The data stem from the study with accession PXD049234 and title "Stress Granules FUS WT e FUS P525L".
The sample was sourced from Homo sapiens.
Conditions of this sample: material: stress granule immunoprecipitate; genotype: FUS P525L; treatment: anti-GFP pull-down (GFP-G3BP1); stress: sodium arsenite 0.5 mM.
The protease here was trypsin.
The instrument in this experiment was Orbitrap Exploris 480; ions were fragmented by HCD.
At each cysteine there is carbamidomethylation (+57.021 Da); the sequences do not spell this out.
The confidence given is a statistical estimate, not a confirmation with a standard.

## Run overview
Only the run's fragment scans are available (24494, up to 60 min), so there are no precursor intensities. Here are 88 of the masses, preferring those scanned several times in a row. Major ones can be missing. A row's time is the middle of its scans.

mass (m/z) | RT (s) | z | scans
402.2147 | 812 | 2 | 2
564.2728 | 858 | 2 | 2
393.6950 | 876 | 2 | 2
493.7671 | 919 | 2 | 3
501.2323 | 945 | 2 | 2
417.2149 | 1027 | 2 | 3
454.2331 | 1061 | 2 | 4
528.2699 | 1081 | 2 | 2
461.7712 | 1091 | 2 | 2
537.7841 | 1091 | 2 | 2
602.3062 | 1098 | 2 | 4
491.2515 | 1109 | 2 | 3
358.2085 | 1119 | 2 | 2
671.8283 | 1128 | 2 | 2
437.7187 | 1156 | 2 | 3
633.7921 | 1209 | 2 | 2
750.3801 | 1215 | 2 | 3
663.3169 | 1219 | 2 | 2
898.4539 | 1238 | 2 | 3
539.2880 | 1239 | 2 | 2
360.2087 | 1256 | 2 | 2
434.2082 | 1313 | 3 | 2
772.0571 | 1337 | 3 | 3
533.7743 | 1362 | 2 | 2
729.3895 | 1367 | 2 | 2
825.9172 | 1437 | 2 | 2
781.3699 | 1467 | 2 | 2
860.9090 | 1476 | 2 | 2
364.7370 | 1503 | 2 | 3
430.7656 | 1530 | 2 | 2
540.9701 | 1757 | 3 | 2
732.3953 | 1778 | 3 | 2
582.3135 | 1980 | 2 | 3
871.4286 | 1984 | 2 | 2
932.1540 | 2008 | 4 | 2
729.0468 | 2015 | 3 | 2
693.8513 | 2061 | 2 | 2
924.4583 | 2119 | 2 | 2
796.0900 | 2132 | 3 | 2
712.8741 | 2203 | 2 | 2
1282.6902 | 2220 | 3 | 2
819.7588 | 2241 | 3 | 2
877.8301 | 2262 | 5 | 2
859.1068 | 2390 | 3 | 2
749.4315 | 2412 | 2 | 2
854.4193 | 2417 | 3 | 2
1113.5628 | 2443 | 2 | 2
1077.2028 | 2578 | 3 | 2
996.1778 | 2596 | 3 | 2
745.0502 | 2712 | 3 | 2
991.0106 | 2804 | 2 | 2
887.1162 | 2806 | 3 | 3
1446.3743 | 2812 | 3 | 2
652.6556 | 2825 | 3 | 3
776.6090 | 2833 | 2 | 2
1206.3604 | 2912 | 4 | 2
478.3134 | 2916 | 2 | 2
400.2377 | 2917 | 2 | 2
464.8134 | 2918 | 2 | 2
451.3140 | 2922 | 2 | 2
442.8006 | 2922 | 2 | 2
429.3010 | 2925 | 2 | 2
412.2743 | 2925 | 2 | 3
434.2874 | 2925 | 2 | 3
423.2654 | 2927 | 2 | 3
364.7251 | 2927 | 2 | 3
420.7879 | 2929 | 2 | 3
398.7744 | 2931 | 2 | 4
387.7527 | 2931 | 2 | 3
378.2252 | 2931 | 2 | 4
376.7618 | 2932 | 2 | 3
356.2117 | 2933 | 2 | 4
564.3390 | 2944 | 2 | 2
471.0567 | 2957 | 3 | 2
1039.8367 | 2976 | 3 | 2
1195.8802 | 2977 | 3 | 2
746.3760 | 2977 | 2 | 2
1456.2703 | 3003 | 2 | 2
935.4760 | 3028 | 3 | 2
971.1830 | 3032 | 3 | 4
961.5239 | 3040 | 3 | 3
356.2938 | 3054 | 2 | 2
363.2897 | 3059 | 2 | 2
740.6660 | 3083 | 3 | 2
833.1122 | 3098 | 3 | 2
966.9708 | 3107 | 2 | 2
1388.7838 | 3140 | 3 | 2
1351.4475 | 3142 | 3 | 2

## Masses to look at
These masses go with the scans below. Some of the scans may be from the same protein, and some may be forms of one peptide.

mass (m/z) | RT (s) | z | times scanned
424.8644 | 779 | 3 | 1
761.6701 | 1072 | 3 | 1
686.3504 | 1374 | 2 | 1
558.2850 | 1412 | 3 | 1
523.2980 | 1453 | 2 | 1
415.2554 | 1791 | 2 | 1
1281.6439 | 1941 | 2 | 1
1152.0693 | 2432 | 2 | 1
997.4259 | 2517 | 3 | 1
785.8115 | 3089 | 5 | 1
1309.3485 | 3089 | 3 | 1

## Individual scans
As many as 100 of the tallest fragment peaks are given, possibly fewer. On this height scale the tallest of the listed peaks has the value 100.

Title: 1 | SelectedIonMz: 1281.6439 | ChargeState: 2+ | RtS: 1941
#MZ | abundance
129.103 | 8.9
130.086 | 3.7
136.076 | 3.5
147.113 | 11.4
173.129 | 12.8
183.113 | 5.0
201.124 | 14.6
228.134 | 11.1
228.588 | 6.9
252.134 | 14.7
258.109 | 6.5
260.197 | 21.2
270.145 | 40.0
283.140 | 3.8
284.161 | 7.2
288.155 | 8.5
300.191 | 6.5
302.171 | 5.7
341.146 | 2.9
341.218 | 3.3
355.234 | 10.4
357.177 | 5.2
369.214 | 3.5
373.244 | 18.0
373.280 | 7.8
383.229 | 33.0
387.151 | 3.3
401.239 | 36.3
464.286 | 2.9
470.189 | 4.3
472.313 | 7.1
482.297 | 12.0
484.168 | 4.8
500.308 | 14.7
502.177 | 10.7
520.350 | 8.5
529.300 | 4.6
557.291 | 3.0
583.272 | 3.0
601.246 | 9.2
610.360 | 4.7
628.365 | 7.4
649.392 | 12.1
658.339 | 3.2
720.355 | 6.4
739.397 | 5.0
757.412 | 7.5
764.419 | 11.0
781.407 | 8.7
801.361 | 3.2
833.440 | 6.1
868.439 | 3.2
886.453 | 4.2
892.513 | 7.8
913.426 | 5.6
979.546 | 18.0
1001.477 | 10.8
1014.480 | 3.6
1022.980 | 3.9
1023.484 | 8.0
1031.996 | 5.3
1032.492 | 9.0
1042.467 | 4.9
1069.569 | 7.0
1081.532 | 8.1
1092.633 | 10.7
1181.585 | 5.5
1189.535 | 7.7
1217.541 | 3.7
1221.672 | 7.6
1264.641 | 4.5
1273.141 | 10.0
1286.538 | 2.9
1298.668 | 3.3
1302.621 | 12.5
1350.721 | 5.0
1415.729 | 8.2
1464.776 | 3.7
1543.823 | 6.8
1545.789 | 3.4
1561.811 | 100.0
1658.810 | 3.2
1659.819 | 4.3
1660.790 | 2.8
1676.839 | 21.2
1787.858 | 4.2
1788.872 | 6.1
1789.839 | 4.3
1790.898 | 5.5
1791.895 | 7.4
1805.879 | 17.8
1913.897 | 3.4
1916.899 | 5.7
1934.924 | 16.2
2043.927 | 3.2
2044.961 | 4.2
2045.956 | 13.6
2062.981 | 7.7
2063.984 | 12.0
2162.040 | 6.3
Rank 1: VTSIVQEEDPNEELSKDEFILK
Conf.: very strong
Protein: Centrosomal protein of 152 kDa (CEP152, O94986)
Fragment annotation: 147.113 = y1; 260.197 = y2; 373.280 = y3; 520.350 = y4; 649.392 = y5; 764.419 = y6; 892.513 = y7; 979.546 = y8; 1092.633 = y9; 1221.672 = y10; 1350.721 = y11; 1561.811 = y13; 781.407 = y13 2+; 1676.839 = y14; 1805.879 = y15; 1934.924 = y16; 2062.981 = y17; 1031.996 = y17 2+; 2162.040 = y18; 1081.532 = y18 2+; 1181.585 = y20 2+; 201.124 = b2; 288.155 = b3; 401.239 = b4; 500.308 = b5; 628.365 = b6; 757.412 = b7; 886.453 = b8; 1001.477 = b9; 1913.897 = b17; 129.103 = y1-H2O; 130.086 = y1-NH3; 1659.819 = y14-NH3; 1787.858 = y15-H2O; 1916.899 = y16-H2O; 2044.961 = y17-H2O; 2045.956 = y17-NH3; 1022.980 = y17-H2O 2+; 1023.484 = y17-NH3 2+; 183.113 = b2-H2O; 270.145 = b3-H2O; 383.229 = b4-H2O; 482.297 = b5-H2O; 610.360 = b6-H2O; 739.397 = b7-H2O; 868.439 = b8-H2O; 173.129 = a2; 373.244 = a4; 472.313 = a5; 1273.141 = p-NH3 2+; 228.134 = int. VQ; 258.109 = int. QE; 284.161 = int. TSI-H2O; 300.191 = int. SIV; 302.171 = int. TSI; 341.146 = int. PNE; 341.218 = int. IVQ; 357.177 = int. VQE; 387.151 = int. QEE; 470.189 = int. PNEE; 502.177 = int. QEED; 583.272 = int. PNEEL; 1032.492 = y17 2+ iso1; 1788.872 = y15-H2O iso1; 2063.984 = y17 iso1

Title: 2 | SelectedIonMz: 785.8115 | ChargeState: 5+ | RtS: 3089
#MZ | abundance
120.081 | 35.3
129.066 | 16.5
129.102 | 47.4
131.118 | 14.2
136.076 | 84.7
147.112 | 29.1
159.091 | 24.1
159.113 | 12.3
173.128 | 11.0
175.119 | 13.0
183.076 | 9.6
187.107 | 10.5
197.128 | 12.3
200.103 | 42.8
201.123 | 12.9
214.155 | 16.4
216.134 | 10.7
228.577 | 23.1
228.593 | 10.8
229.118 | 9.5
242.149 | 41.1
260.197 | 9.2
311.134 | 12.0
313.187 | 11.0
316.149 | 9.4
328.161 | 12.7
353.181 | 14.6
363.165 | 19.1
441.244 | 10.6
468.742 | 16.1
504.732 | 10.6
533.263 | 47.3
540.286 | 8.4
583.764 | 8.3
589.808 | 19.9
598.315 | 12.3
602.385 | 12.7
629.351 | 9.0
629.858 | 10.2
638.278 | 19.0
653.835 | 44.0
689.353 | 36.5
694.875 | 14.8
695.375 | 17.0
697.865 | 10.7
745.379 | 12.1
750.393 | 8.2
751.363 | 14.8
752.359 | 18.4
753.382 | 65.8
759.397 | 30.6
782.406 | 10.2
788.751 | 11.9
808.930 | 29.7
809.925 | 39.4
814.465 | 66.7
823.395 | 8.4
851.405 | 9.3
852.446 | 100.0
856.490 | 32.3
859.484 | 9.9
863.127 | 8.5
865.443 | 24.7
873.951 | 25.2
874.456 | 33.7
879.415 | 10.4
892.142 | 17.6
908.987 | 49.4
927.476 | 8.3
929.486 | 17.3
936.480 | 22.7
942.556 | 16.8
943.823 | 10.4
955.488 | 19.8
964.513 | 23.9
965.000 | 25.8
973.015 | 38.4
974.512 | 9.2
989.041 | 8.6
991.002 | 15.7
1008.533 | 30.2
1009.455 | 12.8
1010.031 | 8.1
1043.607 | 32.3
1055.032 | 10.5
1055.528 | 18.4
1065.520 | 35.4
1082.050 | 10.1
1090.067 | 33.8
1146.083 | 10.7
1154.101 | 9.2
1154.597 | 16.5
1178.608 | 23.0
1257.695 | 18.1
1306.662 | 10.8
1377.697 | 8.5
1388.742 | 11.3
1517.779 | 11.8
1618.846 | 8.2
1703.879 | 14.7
Rank 1: KVHEEEIAELQAQIQYAQISVEMDVTKPDLSAALK
Conf.: very strong
Protein: Neurofilament light polypeptide (NEFL, P07196)
Fragment annotation: 147.112 = y1; 260.197 = y2; 602.385 = y6; 814.465 = y8; 942.556 = y9; 1043.607 = y10; 1257.695 = y12; 629.351 = y12 2+; 1388.742 = y13; 694.875 = y13 2+; 1517.779 = y14; 759.397 = y14 2+; 808.930 = y15 2+; 1703.879 = y16; 852.446 = y16 2+; 908.987 = y17 2+; 973.015 = y18 2+; 1008.533 = y19 2+; 1090.067 = y20 2+; 1154.101 = y21 2+; 752.359 = b6; 865.443 = b7; 936.480 = b8; 468.742 = b8 2+; 1065.520 = b9; 533.263 = b9 2+; 1178.608 = b10; 589.808 = b10 2+; 1306.662 = b11; 653.835 = b11 2+; 1377.697 = b12; 689.353 = b12 2+; 753.382 = b13 2+; 1618.846 = b14; 809.925 = b14 2+; 540.286 = b14 3+; 873.951 = b15 2+; 955.488 = b16 2+; 991.002 = b17 2+; 1055.032 = b18 2+; 129.102 = y1-H2O; 750.393 = y14-H2O 2+; 964.513 = y18-NH3 2+; 1146.083 = b20-H2O 2+; 782.406 = p-NH3 5+; 159.113 = int. SV-CO; 173.128 = int. IS-CO; 187.107 = int. SV; 200.103 = int. QA; 201.123 = int. IS; 214.155 = int. LQ-CO; 229.118 = int. VE; 242.149 = int. LQ; 313.187 = int. LQA; 316.149 = int. SVE; 328.161 = int. QAQ; 363.165 = int. QYA; 441.244 = int. LQAQ; 136.076 = Y immonium; 629.858 = y12 2+ iso1; 695.375 = y13 2+ iso1; 874.456 = b15 2+ iso1; 1055.528 = b18 2+ iso1; 1154.597 = y21 2+ iso1

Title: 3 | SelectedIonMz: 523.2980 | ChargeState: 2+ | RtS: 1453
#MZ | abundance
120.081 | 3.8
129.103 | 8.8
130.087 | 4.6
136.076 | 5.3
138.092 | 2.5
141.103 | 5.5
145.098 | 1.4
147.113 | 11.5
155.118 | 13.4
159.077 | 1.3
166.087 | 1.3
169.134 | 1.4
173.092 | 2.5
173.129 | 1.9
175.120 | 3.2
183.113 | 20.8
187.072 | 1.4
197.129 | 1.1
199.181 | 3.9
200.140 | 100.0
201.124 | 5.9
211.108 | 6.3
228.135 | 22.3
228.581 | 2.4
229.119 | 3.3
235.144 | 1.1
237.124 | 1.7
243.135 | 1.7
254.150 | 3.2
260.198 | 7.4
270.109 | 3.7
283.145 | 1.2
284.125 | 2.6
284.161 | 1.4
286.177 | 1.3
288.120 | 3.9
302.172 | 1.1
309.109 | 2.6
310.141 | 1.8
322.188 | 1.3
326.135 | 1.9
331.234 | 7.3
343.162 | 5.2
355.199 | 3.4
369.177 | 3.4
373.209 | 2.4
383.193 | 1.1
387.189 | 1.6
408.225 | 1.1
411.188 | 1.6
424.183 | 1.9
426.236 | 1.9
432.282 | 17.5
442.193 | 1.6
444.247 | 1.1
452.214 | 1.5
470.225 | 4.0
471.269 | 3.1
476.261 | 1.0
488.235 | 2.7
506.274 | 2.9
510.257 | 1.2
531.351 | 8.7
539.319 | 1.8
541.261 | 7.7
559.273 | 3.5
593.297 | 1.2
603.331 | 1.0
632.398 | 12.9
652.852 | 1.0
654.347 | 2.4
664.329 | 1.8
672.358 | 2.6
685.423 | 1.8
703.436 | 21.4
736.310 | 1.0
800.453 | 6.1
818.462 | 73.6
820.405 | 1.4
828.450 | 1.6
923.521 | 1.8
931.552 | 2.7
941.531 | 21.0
Rank 1: NLDATVTALK
Conf.: very strong
Protein: Centrosomal protein of 152 kDa (CEP152, O94986)
Fragment annotation: 147.113 = y1; 260.198 = y2; 331.234 = y3; 432.282 = y4; 531.351 = y5; 632.398 = y6; 703.436 = y7; 818.462 = y8; 931.552 = y9; 228.135 = b2; 343.162 = b3; 129.103 = y1-H2O; 130.087 = y1-NH3; 685.423 = y7-H2O; 800.453 = y8-H2O; 211.108 = b2-NH3; 326.135 = b3-NH3; 200.140 = a2; 145.098 = int. AT-CO; 159.077 = int. DA-CO; 173.092 = int. AT; 173.129 = int. TV-CO; 183.113 = int. TV-H2O; 187.072 = int. DA; 201.124 = int. TV; 229.119 = int. LD; 270.109 = int. DAT-H2O; 284.161 = int. TVT-H2O; 286.177 = int. TAL; 288.120 = int. DAT; 302.172 = int. TVT; 373.209 = int. ATVT; 387.189 = int. DATV

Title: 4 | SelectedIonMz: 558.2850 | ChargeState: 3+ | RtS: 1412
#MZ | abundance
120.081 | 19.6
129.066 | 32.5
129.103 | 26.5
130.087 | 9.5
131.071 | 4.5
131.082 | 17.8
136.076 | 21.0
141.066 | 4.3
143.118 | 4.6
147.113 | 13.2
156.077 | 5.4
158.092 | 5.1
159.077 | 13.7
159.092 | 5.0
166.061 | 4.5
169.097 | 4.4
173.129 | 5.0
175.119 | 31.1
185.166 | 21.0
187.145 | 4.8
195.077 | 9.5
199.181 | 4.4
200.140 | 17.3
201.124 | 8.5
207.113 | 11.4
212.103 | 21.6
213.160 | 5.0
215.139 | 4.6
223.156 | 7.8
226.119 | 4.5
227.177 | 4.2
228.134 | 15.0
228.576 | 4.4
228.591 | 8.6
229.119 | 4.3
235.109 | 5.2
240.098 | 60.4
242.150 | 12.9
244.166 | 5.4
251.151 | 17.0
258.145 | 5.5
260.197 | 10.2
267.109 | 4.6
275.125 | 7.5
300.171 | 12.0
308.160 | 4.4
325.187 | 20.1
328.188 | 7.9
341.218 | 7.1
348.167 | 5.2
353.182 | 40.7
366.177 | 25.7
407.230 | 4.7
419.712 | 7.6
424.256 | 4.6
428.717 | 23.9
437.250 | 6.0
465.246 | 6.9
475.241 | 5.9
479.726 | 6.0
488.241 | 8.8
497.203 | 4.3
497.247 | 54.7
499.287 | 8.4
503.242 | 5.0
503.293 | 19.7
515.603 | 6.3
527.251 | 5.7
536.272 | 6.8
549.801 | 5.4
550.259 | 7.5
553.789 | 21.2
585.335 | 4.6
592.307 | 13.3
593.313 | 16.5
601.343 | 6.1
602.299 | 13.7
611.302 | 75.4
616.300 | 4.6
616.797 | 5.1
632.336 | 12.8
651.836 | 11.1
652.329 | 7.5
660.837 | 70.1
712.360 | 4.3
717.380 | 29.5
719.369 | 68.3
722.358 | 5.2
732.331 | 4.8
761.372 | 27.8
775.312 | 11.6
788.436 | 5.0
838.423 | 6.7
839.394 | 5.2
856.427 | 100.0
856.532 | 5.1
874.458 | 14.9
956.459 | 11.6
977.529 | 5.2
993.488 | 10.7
Rank 1: [Gln->pyro-Glu]-QQLVDLHHSESLQR
Conf.: very strong
Protein: Centrosomal protein of 152 kDa (CEP152, O94986)
Fragment annotation: 175.119 = y1; 503.293 = y4; 632.336 = y5; 719.369 = y6; 856.427 = y7; 428.717 = y7 2+; 993.488 = y8; 497.247 = y8 2+; 553.789 = y9 2+; 611.302 = y10 2+; 660.837 = y11 2+; 717.380 = y12 2+; 240.098 = b2; 353.182 = b3; 158.092 = y1-NH3; 308.160 = y5-NH3 2+; 838.423 = y7-H2O; 839.394 = y7-NH3; 419.712 = y7-H2O 2+; 488.241 = y8-H2O 2+; 602.299 = y10-H2O 2+; 651.836 = y11-H2O 2+; 652.329 = y11-NH3 2+; 212.103 = a2; 325.187 = a3; 173.129 = int. SL-CO; 185.166 = int. LV-CO; 201.124 = int. SL; 213.160 = int. LV; 223.156 = int. LH-CO; 229.119 = int. DL; 242.150 = int. QL; 251.151 = int. LH; 275.125 = int. HH; 328.188 = int. LVD; 341.218 = int. QLV; 366.177 = int. DLH; 465.246 = int. VDLH; 475.241 = int. LHHS

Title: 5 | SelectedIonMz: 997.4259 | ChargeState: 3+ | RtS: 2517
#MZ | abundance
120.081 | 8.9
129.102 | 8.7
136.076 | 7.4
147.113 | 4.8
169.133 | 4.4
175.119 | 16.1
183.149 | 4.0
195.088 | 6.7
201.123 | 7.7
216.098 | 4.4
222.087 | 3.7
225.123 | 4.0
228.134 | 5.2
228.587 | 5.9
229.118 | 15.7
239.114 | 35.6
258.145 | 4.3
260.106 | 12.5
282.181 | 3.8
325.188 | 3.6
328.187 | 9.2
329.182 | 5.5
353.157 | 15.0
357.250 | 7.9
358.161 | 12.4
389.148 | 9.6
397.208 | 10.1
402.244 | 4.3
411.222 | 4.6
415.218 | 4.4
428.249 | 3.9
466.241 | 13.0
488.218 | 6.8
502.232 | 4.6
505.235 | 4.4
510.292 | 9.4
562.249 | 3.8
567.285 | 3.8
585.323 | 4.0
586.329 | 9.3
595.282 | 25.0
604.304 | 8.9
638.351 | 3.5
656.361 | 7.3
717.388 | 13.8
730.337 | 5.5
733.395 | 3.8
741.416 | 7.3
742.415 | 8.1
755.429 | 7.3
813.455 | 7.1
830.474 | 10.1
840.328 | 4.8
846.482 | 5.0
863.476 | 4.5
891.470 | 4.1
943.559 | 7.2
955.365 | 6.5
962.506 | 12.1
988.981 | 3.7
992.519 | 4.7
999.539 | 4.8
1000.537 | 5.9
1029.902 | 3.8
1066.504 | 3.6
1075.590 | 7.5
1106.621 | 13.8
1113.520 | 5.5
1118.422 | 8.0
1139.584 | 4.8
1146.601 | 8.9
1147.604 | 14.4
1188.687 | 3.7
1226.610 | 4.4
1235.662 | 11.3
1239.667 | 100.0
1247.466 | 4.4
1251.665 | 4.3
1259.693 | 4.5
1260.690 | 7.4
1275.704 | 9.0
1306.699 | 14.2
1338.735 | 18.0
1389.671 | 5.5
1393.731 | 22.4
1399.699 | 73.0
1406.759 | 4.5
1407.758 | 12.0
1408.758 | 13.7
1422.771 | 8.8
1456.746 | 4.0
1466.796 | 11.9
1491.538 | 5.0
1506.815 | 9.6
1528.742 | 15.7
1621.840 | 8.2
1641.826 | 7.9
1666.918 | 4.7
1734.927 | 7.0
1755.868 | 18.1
Rank 1: [Acetyl]-SLDFGSVALPVQNEDEEYDEEDYER
Conf.: strong
Protein: Centrosomal protein of 152 kDa (CEP152, O94986)
Fragment annotation: 175.119 = y1; 840.328 = y6; 955.365 = y7; 1118.422 = y8; 1247.466 = y9; 1491.538 = y11; 1029.902 = y16 2+; 358.161 = b3; 505.235 = b4; 562.249 = b5; 225.123 = b2-H2O; 730.337 = b7-H2O; 120.081 = F immonium; 136.076 = Y immonium

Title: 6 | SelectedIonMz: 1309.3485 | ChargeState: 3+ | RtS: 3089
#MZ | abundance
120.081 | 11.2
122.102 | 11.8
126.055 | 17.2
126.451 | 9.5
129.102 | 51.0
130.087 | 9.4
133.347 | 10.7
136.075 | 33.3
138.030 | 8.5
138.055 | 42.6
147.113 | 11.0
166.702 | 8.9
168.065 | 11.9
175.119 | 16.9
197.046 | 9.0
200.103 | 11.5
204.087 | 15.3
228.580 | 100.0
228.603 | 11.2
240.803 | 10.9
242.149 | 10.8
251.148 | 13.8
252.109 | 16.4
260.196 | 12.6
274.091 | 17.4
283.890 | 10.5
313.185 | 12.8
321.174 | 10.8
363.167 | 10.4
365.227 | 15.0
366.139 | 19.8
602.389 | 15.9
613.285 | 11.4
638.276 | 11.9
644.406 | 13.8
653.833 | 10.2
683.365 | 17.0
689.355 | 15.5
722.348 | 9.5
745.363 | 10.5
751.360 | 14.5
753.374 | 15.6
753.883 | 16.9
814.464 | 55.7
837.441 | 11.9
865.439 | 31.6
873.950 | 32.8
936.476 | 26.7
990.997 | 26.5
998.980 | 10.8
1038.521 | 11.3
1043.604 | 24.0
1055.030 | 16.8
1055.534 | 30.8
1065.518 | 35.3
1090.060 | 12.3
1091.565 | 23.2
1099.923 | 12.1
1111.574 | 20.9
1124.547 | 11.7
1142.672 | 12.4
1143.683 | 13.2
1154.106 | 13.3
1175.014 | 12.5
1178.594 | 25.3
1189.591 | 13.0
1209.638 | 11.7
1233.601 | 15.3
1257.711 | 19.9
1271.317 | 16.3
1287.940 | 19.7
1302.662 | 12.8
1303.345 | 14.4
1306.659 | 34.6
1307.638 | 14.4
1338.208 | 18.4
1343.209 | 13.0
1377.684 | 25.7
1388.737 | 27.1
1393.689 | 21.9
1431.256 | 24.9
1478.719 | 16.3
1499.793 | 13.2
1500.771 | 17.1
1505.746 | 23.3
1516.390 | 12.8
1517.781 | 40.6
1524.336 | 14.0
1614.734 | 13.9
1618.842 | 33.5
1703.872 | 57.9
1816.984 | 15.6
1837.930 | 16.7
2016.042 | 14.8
Rank 1: KVHEEEIAELQAQIQYAQISVEMDVTKPDLSAALK isolated at M+1
Conf.: very strong
Protein: Neurofilament light polypeptide (NEFL, P07196)
Fragment annotation: 147.113 = y1; 260.196 = y2; 602.389 = y6; 814.464 = y8; 1043.604 = y10; 1142.672 = y11; 1257.711 = y12; 1388.737 = y13; 1517.781 = y14; 1703.872 = y16; 1816.984 = y17; 2016.042 = y19; 1090.060 = y20 2+; 1154.106 = y21 2+; 365.227 = b3; 865.439 = b7; 936.476 = b8; 1065.518 = b9; 1178.594 = b10; 1306.659 = b11; 653.833 = b11 2+; 1377.684 = b12; 689.355 = b12 2+; 1505.746 = b13; 753.374 = b13 2+; 1618.842 = b14; 873.950 = b15 2+; 990.997 = b17 2+; 1055.030 = b18 2+; 1111.574 = b19 2+; 129.102 = y1-H2O; 130.087 = y1-NH3; 1499.793 = y14-H2O; 1500.771 = y14-NH3; 837.441 = a7; 1303.345 = p-NH3 3+; 200.103 = int. QA; 242.149 = int. LQ; 313.185 = int. LQA; 363.167 = int. QYA; 136.075 = Y immonium; 1055.534 = b18 2+ iso1; 1143.683 = y11 iso1

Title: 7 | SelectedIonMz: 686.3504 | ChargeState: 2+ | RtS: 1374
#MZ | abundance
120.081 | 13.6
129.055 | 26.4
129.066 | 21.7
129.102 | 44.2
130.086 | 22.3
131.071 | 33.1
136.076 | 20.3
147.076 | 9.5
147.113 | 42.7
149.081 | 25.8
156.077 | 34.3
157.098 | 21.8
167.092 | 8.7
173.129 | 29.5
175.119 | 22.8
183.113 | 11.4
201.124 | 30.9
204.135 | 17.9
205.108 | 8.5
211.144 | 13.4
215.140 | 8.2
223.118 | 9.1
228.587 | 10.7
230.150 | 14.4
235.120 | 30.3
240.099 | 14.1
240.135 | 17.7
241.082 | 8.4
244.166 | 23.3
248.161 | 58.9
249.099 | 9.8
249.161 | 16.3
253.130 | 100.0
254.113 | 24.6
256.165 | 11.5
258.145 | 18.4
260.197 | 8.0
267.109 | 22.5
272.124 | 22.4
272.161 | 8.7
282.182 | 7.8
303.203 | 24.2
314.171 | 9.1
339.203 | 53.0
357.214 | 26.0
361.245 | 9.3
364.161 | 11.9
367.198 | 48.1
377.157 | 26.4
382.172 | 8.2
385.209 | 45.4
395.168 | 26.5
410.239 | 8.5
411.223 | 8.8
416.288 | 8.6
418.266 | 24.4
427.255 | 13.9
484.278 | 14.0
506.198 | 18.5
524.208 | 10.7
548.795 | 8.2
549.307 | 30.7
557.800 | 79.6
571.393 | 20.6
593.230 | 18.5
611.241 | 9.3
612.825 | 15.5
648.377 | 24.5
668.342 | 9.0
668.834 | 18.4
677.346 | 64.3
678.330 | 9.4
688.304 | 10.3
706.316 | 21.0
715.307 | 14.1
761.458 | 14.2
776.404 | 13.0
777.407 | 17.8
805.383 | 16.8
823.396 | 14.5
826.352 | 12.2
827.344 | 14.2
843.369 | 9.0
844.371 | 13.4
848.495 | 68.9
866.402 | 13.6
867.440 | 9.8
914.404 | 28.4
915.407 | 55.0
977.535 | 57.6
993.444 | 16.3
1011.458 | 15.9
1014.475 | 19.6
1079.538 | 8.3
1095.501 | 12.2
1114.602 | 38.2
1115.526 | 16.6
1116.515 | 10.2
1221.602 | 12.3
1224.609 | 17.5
Rank 1: EQHESIVMGLTK
Conf.: very strong
Protein: Centrosomal protein of 152 kDa (CEP152, O94986)
Fragment annotation: 147.113 = y1; 248.161 = y2; 361.245 = y3; 418.266 = y4; 549.307 = y5; 648.377 = y6; 761.458 = y7; 848.495 = y8; 977.535 = y9; 1114.602 = y10; 557.800 = y10 2+; 395.168 = b3; 524.208 = b4; 611.241 = b5; 823.396 = b7; 1011.458 = b9; 129.102 = y1-H2O; 130.086 = y1-NH3; 230.150 = y2-H2O; 548.795 = y10-H2O 2+; 612.825 = y11-H2O 2+; 240.099 = b2-H2O; 241.082 = b2-NH3; 377.157 = b3-H2O; 506.198 = b4-H2O; 593.230 = b5-H2O; 706.316 = b6-H2O; 805.383 = b7-H2O; 993.444 = b9-H2O; 677.346 = p-H2O 2+; 272.161 = int. GLT

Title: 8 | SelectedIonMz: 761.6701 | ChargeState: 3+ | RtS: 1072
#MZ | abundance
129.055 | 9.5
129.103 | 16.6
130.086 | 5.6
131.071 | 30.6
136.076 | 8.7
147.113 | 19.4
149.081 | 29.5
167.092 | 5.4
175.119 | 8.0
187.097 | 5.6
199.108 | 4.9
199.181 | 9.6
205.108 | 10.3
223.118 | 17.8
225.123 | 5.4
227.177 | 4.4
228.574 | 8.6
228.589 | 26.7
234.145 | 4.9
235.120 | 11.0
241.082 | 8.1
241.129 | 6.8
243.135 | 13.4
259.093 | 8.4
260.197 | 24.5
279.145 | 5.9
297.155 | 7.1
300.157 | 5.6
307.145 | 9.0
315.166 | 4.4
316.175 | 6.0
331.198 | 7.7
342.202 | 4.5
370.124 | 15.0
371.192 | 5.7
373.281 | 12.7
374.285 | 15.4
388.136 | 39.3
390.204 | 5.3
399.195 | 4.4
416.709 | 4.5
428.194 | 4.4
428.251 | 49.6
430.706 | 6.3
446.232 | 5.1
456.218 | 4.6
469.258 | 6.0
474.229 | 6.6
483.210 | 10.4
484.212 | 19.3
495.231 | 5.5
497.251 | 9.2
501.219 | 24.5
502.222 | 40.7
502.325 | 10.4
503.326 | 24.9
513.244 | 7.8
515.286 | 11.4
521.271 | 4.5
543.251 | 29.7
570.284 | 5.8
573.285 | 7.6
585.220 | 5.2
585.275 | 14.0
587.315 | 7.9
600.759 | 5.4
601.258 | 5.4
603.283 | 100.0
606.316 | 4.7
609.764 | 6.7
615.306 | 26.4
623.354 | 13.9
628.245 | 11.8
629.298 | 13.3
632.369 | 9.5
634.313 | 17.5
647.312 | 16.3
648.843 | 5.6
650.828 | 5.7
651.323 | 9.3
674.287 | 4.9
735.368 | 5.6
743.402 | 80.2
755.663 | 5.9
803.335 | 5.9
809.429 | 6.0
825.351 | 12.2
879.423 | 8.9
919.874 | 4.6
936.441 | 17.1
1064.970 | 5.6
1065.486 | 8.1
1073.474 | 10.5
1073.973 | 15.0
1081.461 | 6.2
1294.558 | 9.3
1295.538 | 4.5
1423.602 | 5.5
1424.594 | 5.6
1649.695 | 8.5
Rank 1: HPVYHPEEGGDEGGSGYSPPSK
Conf.: very strong
Protein: Centrosomal protein of 152 kDa (CEP152, O94986)
Fragment annotation: 147.113 = y1; 234.145 = y2; 331.198 = y3; 428.251 = y4; 515.286 = y5; 735.368 = y7; 879.423 = y9; 936.441 = y10; 1065.486 = y11; 1294.558 = y14; 1423.602 = y15; 1649.695 = y17; 825.351 = y17 2+; 1073.474 = y21 2+; 235.120 = b2; 497.251 = b4; 634.313 = b5; 430.706 = b7 2+; 495.231 = b8 2+; 609.764 = b11 2+; 674.287 = b12 2+; 803.335 = b16 2+; 129.103 = y1-H2O; 130.086 = y1-NH3; 1064.970 = y21-NH3 2+; 316.175 = b3-H2O; 600.759 = b11-H2O 2+; 469.258 = a4; 606.316 = a5; 755.663 = p-H2O 3+; 585.220 = int. PEEGGD; 136.076 = Y immonium; 601.258 = b11-H2O 2+ iso1; 1073.973 = y21 2+ iso1; 1424.594 = y15 iso1

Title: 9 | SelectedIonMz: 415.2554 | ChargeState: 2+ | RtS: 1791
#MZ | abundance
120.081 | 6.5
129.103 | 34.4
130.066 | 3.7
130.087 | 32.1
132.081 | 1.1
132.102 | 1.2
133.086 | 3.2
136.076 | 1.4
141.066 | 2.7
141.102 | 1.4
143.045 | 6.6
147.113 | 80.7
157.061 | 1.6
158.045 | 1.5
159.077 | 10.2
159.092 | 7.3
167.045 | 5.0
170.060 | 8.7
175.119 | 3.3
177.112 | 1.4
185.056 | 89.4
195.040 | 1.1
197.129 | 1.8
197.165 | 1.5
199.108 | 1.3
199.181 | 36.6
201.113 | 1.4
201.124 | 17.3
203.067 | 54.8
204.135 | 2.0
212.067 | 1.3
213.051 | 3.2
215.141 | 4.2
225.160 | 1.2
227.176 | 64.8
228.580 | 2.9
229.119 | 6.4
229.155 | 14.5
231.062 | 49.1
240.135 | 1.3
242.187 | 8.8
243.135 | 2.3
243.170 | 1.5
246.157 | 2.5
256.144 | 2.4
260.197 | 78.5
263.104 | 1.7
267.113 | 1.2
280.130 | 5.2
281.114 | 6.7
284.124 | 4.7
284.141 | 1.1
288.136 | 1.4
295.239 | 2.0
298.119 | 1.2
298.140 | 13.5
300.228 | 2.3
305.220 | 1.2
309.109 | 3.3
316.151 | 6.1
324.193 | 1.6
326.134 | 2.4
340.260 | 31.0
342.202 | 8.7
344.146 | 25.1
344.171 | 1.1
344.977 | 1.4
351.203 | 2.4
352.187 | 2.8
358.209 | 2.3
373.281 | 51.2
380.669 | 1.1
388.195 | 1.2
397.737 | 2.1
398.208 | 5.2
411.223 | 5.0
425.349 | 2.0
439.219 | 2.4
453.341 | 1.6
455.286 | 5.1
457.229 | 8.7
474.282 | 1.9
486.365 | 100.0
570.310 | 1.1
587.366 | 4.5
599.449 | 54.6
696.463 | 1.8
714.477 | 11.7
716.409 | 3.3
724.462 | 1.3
Rank 1: DDILLLK
Conf.: very strong
Protein: Centrosomal protein of 152 kDa (CEP152, O94986)
Fragment annotation: 147.113 = y1; 260.197 = y2; 373.281 = y3; 486.365 = y4; 599.449 = y5; 300.228 = y5 2+; 714.477 = y6; 231.062 = b2; 344.146 = b3; 457.229 = b4; 570.310 = b5; 129.103 = y1-H2O; 130.087 = y1-NH3; 242.187 = y2-H2O; 243.170 = y2-NH3; 696.463 = y6-H2O; 213.051 = b2-H2O; 326.134 = b3-H2O; 439.219 = b4-H2O; 203.067 = a2; 316.151 = a3; 199.181 = int. IL-CO; 201.124 = int. DI-CO; 227.176 = int. IL; 229.119 = int. DI; 340.260 = int. ILL; 342.202 = int. DIL; 453.341 = int. ILLL; 455.286 = int. DILL

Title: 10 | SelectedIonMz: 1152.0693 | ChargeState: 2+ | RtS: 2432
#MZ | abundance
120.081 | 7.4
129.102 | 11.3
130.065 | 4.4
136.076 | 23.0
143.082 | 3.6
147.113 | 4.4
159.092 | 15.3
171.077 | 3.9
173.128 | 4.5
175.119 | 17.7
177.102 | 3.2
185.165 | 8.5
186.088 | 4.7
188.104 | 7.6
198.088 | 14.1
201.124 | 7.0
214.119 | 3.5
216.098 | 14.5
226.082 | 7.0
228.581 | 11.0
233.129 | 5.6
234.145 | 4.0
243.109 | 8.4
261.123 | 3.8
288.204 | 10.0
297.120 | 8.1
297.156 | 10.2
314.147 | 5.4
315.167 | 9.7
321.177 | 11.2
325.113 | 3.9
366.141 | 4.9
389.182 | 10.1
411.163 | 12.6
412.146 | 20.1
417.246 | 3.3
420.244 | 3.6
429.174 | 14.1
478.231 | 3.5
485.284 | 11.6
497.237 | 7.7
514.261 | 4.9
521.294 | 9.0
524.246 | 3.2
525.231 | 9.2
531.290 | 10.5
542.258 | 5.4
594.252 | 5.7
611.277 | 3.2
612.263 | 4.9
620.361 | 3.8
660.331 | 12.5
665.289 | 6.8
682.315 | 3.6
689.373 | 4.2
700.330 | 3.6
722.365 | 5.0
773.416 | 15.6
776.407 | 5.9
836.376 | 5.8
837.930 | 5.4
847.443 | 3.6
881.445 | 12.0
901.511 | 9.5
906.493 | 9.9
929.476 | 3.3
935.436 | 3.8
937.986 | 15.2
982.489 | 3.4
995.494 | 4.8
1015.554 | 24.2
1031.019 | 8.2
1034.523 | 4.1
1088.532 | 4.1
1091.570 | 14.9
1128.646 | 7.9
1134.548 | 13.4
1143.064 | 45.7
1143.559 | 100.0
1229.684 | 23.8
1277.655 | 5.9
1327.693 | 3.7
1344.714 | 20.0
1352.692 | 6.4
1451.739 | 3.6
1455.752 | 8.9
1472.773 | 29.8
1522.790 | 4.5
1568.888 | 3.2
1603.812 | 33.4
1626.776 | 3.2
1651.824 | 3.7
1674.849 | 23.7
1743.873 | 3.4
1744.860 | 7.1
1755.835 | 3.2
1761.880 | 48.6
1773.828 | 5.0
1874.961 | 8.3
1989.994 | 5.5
Rank 1: QNADISAMQDTINKLENELR
Conf.: very strong
Protein: Neurofilament light polypeptide (NEFL, P07196)
Fragment annotation: 175.119 = y1; 288.204 = y2; 417.246 = y3; 531.290 = y4; 660.331 = y5; 773.416 = y6; 901.511 = y7; 1015.554 = y8; 1128.646 = y9; 1229.684 = y10; 1344.714 = y11; 1472.773 = y12; 1603.812 = y13; 1674.849 = y14; 837.930 = y14 2+; 1761.880 = y15; 881.445 = y15 2+; 1874.961 = y16; 937.986 = y16 2+; 1989.994 = y17; 995.494 = y17 2+; 1031.019 = y18 2+; 243.109 = b2; 314.147 = b3; 429.174 = b4; 542.258 = b5; 700.330 = b7; 514.261 = y4-NH3; 1327.693 = y11-NH3; 1455.752 = y12-NH3; 1743.873 = y15-H2O; 1744.860 = y15-NH3; 929.476 = y16-NH3 2+; 226.082 = b2-NH3; 297.120 = b3-NH3; 411.163 = b4-H2O; 412.146 = b4-NH3; 524.246 = b5-H2O; 525.231 = b5-NH3; 611.277 = b6-H2O; 612.263 = b6-NH3; 682.315 = b7-H2O; 1626.776 = b15-NH3; 1755.835 = b16-NH3; 935.436 = b17-NH3 2+; 1143.064 = p-H2O 2+; 1143.559 = p-NH3 2+; 173.128 = int. IS-CO; 186.088 = int. NA; 201.124 = int. IS

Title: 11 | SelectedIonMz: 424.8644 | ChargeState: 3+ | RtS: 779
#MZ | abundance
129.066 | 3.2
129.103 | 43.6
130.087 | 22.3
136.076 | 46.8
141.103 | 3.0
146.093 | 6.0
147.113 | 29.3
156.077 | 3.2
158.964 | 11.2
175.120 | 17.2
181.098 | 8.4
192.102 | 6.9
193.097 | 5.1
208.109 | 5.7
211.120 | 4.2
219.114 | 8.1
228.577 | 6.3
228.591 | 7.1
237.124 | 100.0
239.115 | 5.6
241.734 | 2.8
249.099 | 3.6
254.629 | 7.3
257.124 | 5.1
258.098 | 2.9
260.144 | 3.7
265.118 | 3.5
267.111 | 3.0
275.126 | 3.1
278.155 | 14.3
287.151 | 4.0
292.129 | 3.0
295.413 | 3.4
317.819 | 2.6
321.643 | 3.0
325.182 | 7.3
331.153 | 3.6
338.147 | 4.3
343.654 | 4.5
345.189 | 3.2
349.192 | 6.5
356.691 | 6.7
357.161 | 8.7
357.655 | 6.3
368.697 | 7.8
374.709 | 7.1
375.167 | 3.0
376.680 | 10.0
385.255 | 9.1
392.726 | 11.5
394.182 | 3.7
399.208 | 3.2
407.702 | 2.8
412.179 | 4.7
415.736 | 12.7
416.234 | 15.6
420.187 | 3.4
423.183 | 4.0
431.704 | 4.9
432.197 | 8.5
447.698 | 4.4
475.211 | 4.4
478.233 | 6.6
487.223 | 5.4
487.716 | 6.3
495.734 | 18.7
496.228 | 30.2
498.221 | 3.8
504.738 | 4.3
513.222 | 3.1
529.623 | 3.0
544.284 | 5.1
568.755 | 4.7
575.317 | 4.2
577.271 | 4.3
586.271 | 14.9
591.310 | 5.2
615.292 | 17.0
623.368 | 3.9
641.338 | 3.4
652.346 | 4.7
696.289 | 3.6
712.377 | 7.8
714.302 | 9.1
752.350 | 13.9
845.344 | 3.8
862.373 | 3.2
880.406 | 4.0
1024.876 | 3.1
Rank 1: TYQQHHEAMK
Conf.: very strong
Protein: Centrosomal protein of 152 kDa (CEP152, O94986)
Fragment annotation: 147.113 = y1; 278.155 = y2; 349.192 = y3; 478.233 = y4; 615.292 = y5; 752.350 = y6; 376.680 = y6 2+; 880.406 = y7; 504.738 = y8 2+; 586.271 = y9 2+; 265.118 = b2; 498.221 = b8 2+; 129.103 = y1-H2O; 130.087 = y1-NH3; 260.144 = y2-H2O; 431.704 = y7-H2O 2+; 432.197 = y7-NH3 2+; 495.734 = y8-H2O 2+; 496.228 = y8-NH3 2+; 577.271 = y9-H2O 2+; 375.167 = b3-H2O; 237.124 = a2; 239.115 = int. HE-CO; 249.099 = int. HE-H2O; 257.124 = int. QQ; 267.111 = int. HE; 275.126 = int. HH; 292.129 = int. YQ; 338.147 = int. HEA; 394.182 = int. QQH; 420.187 = int. YQQ; 136.076 = Y immonium

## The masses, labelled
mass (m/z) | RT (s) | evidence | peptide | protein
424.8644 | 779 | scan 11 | TYQQHHEAMK | CEP152
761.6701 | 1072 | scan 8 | HPVYHPEEGGDEGGSGYSPPSK | CEP152
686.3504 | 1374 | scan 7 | EQHESIVMGLTK | CEP152
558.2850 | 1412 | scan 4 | [Gln->pyro-Glu]-QQLVDLHHSESLQR | CEP152
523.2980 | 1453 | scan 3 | NLDATVTALK | CEP152
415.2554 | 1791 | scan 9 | DDILLLK | CEP152
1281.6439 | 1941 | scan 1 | VTSIVQEEDPNEELSKDEFILK | CEP152
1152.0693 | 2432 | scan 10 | QNADISAMQDTINKLENELR | NEFL
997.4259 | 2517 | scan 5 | [Acetyl]-SLDFGSVALPVQNEDEEYDEEDYER | CEP152
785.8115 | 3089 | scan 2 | KVHEEEIAELQAQIQYAQISVEMDVTKPDLSAALK | NEFL
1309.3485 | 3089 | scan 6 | KVHEEEIAELQAQIQYAQISVEMDVTKPDLSAALK isolated at M+1 | NEFL

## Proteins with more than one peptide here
- Scans 1, 3, 4, 5, 7, 8, 9 and 11: 8 peptides of Centrosomal protein of 152 kDa (CEP152, O94986). These scans cover residues 2-26, 116-137, 341-354, 357-368, 380-389, 524-545, 619-625 and 677-686 of its 1710 residues.
- Scans 2, 6 and 10: 2 peptides of Neurofilament light polypeptide (NEFL, P07196). These scans cover residues 225-259 and 340-359 of its 543 residues.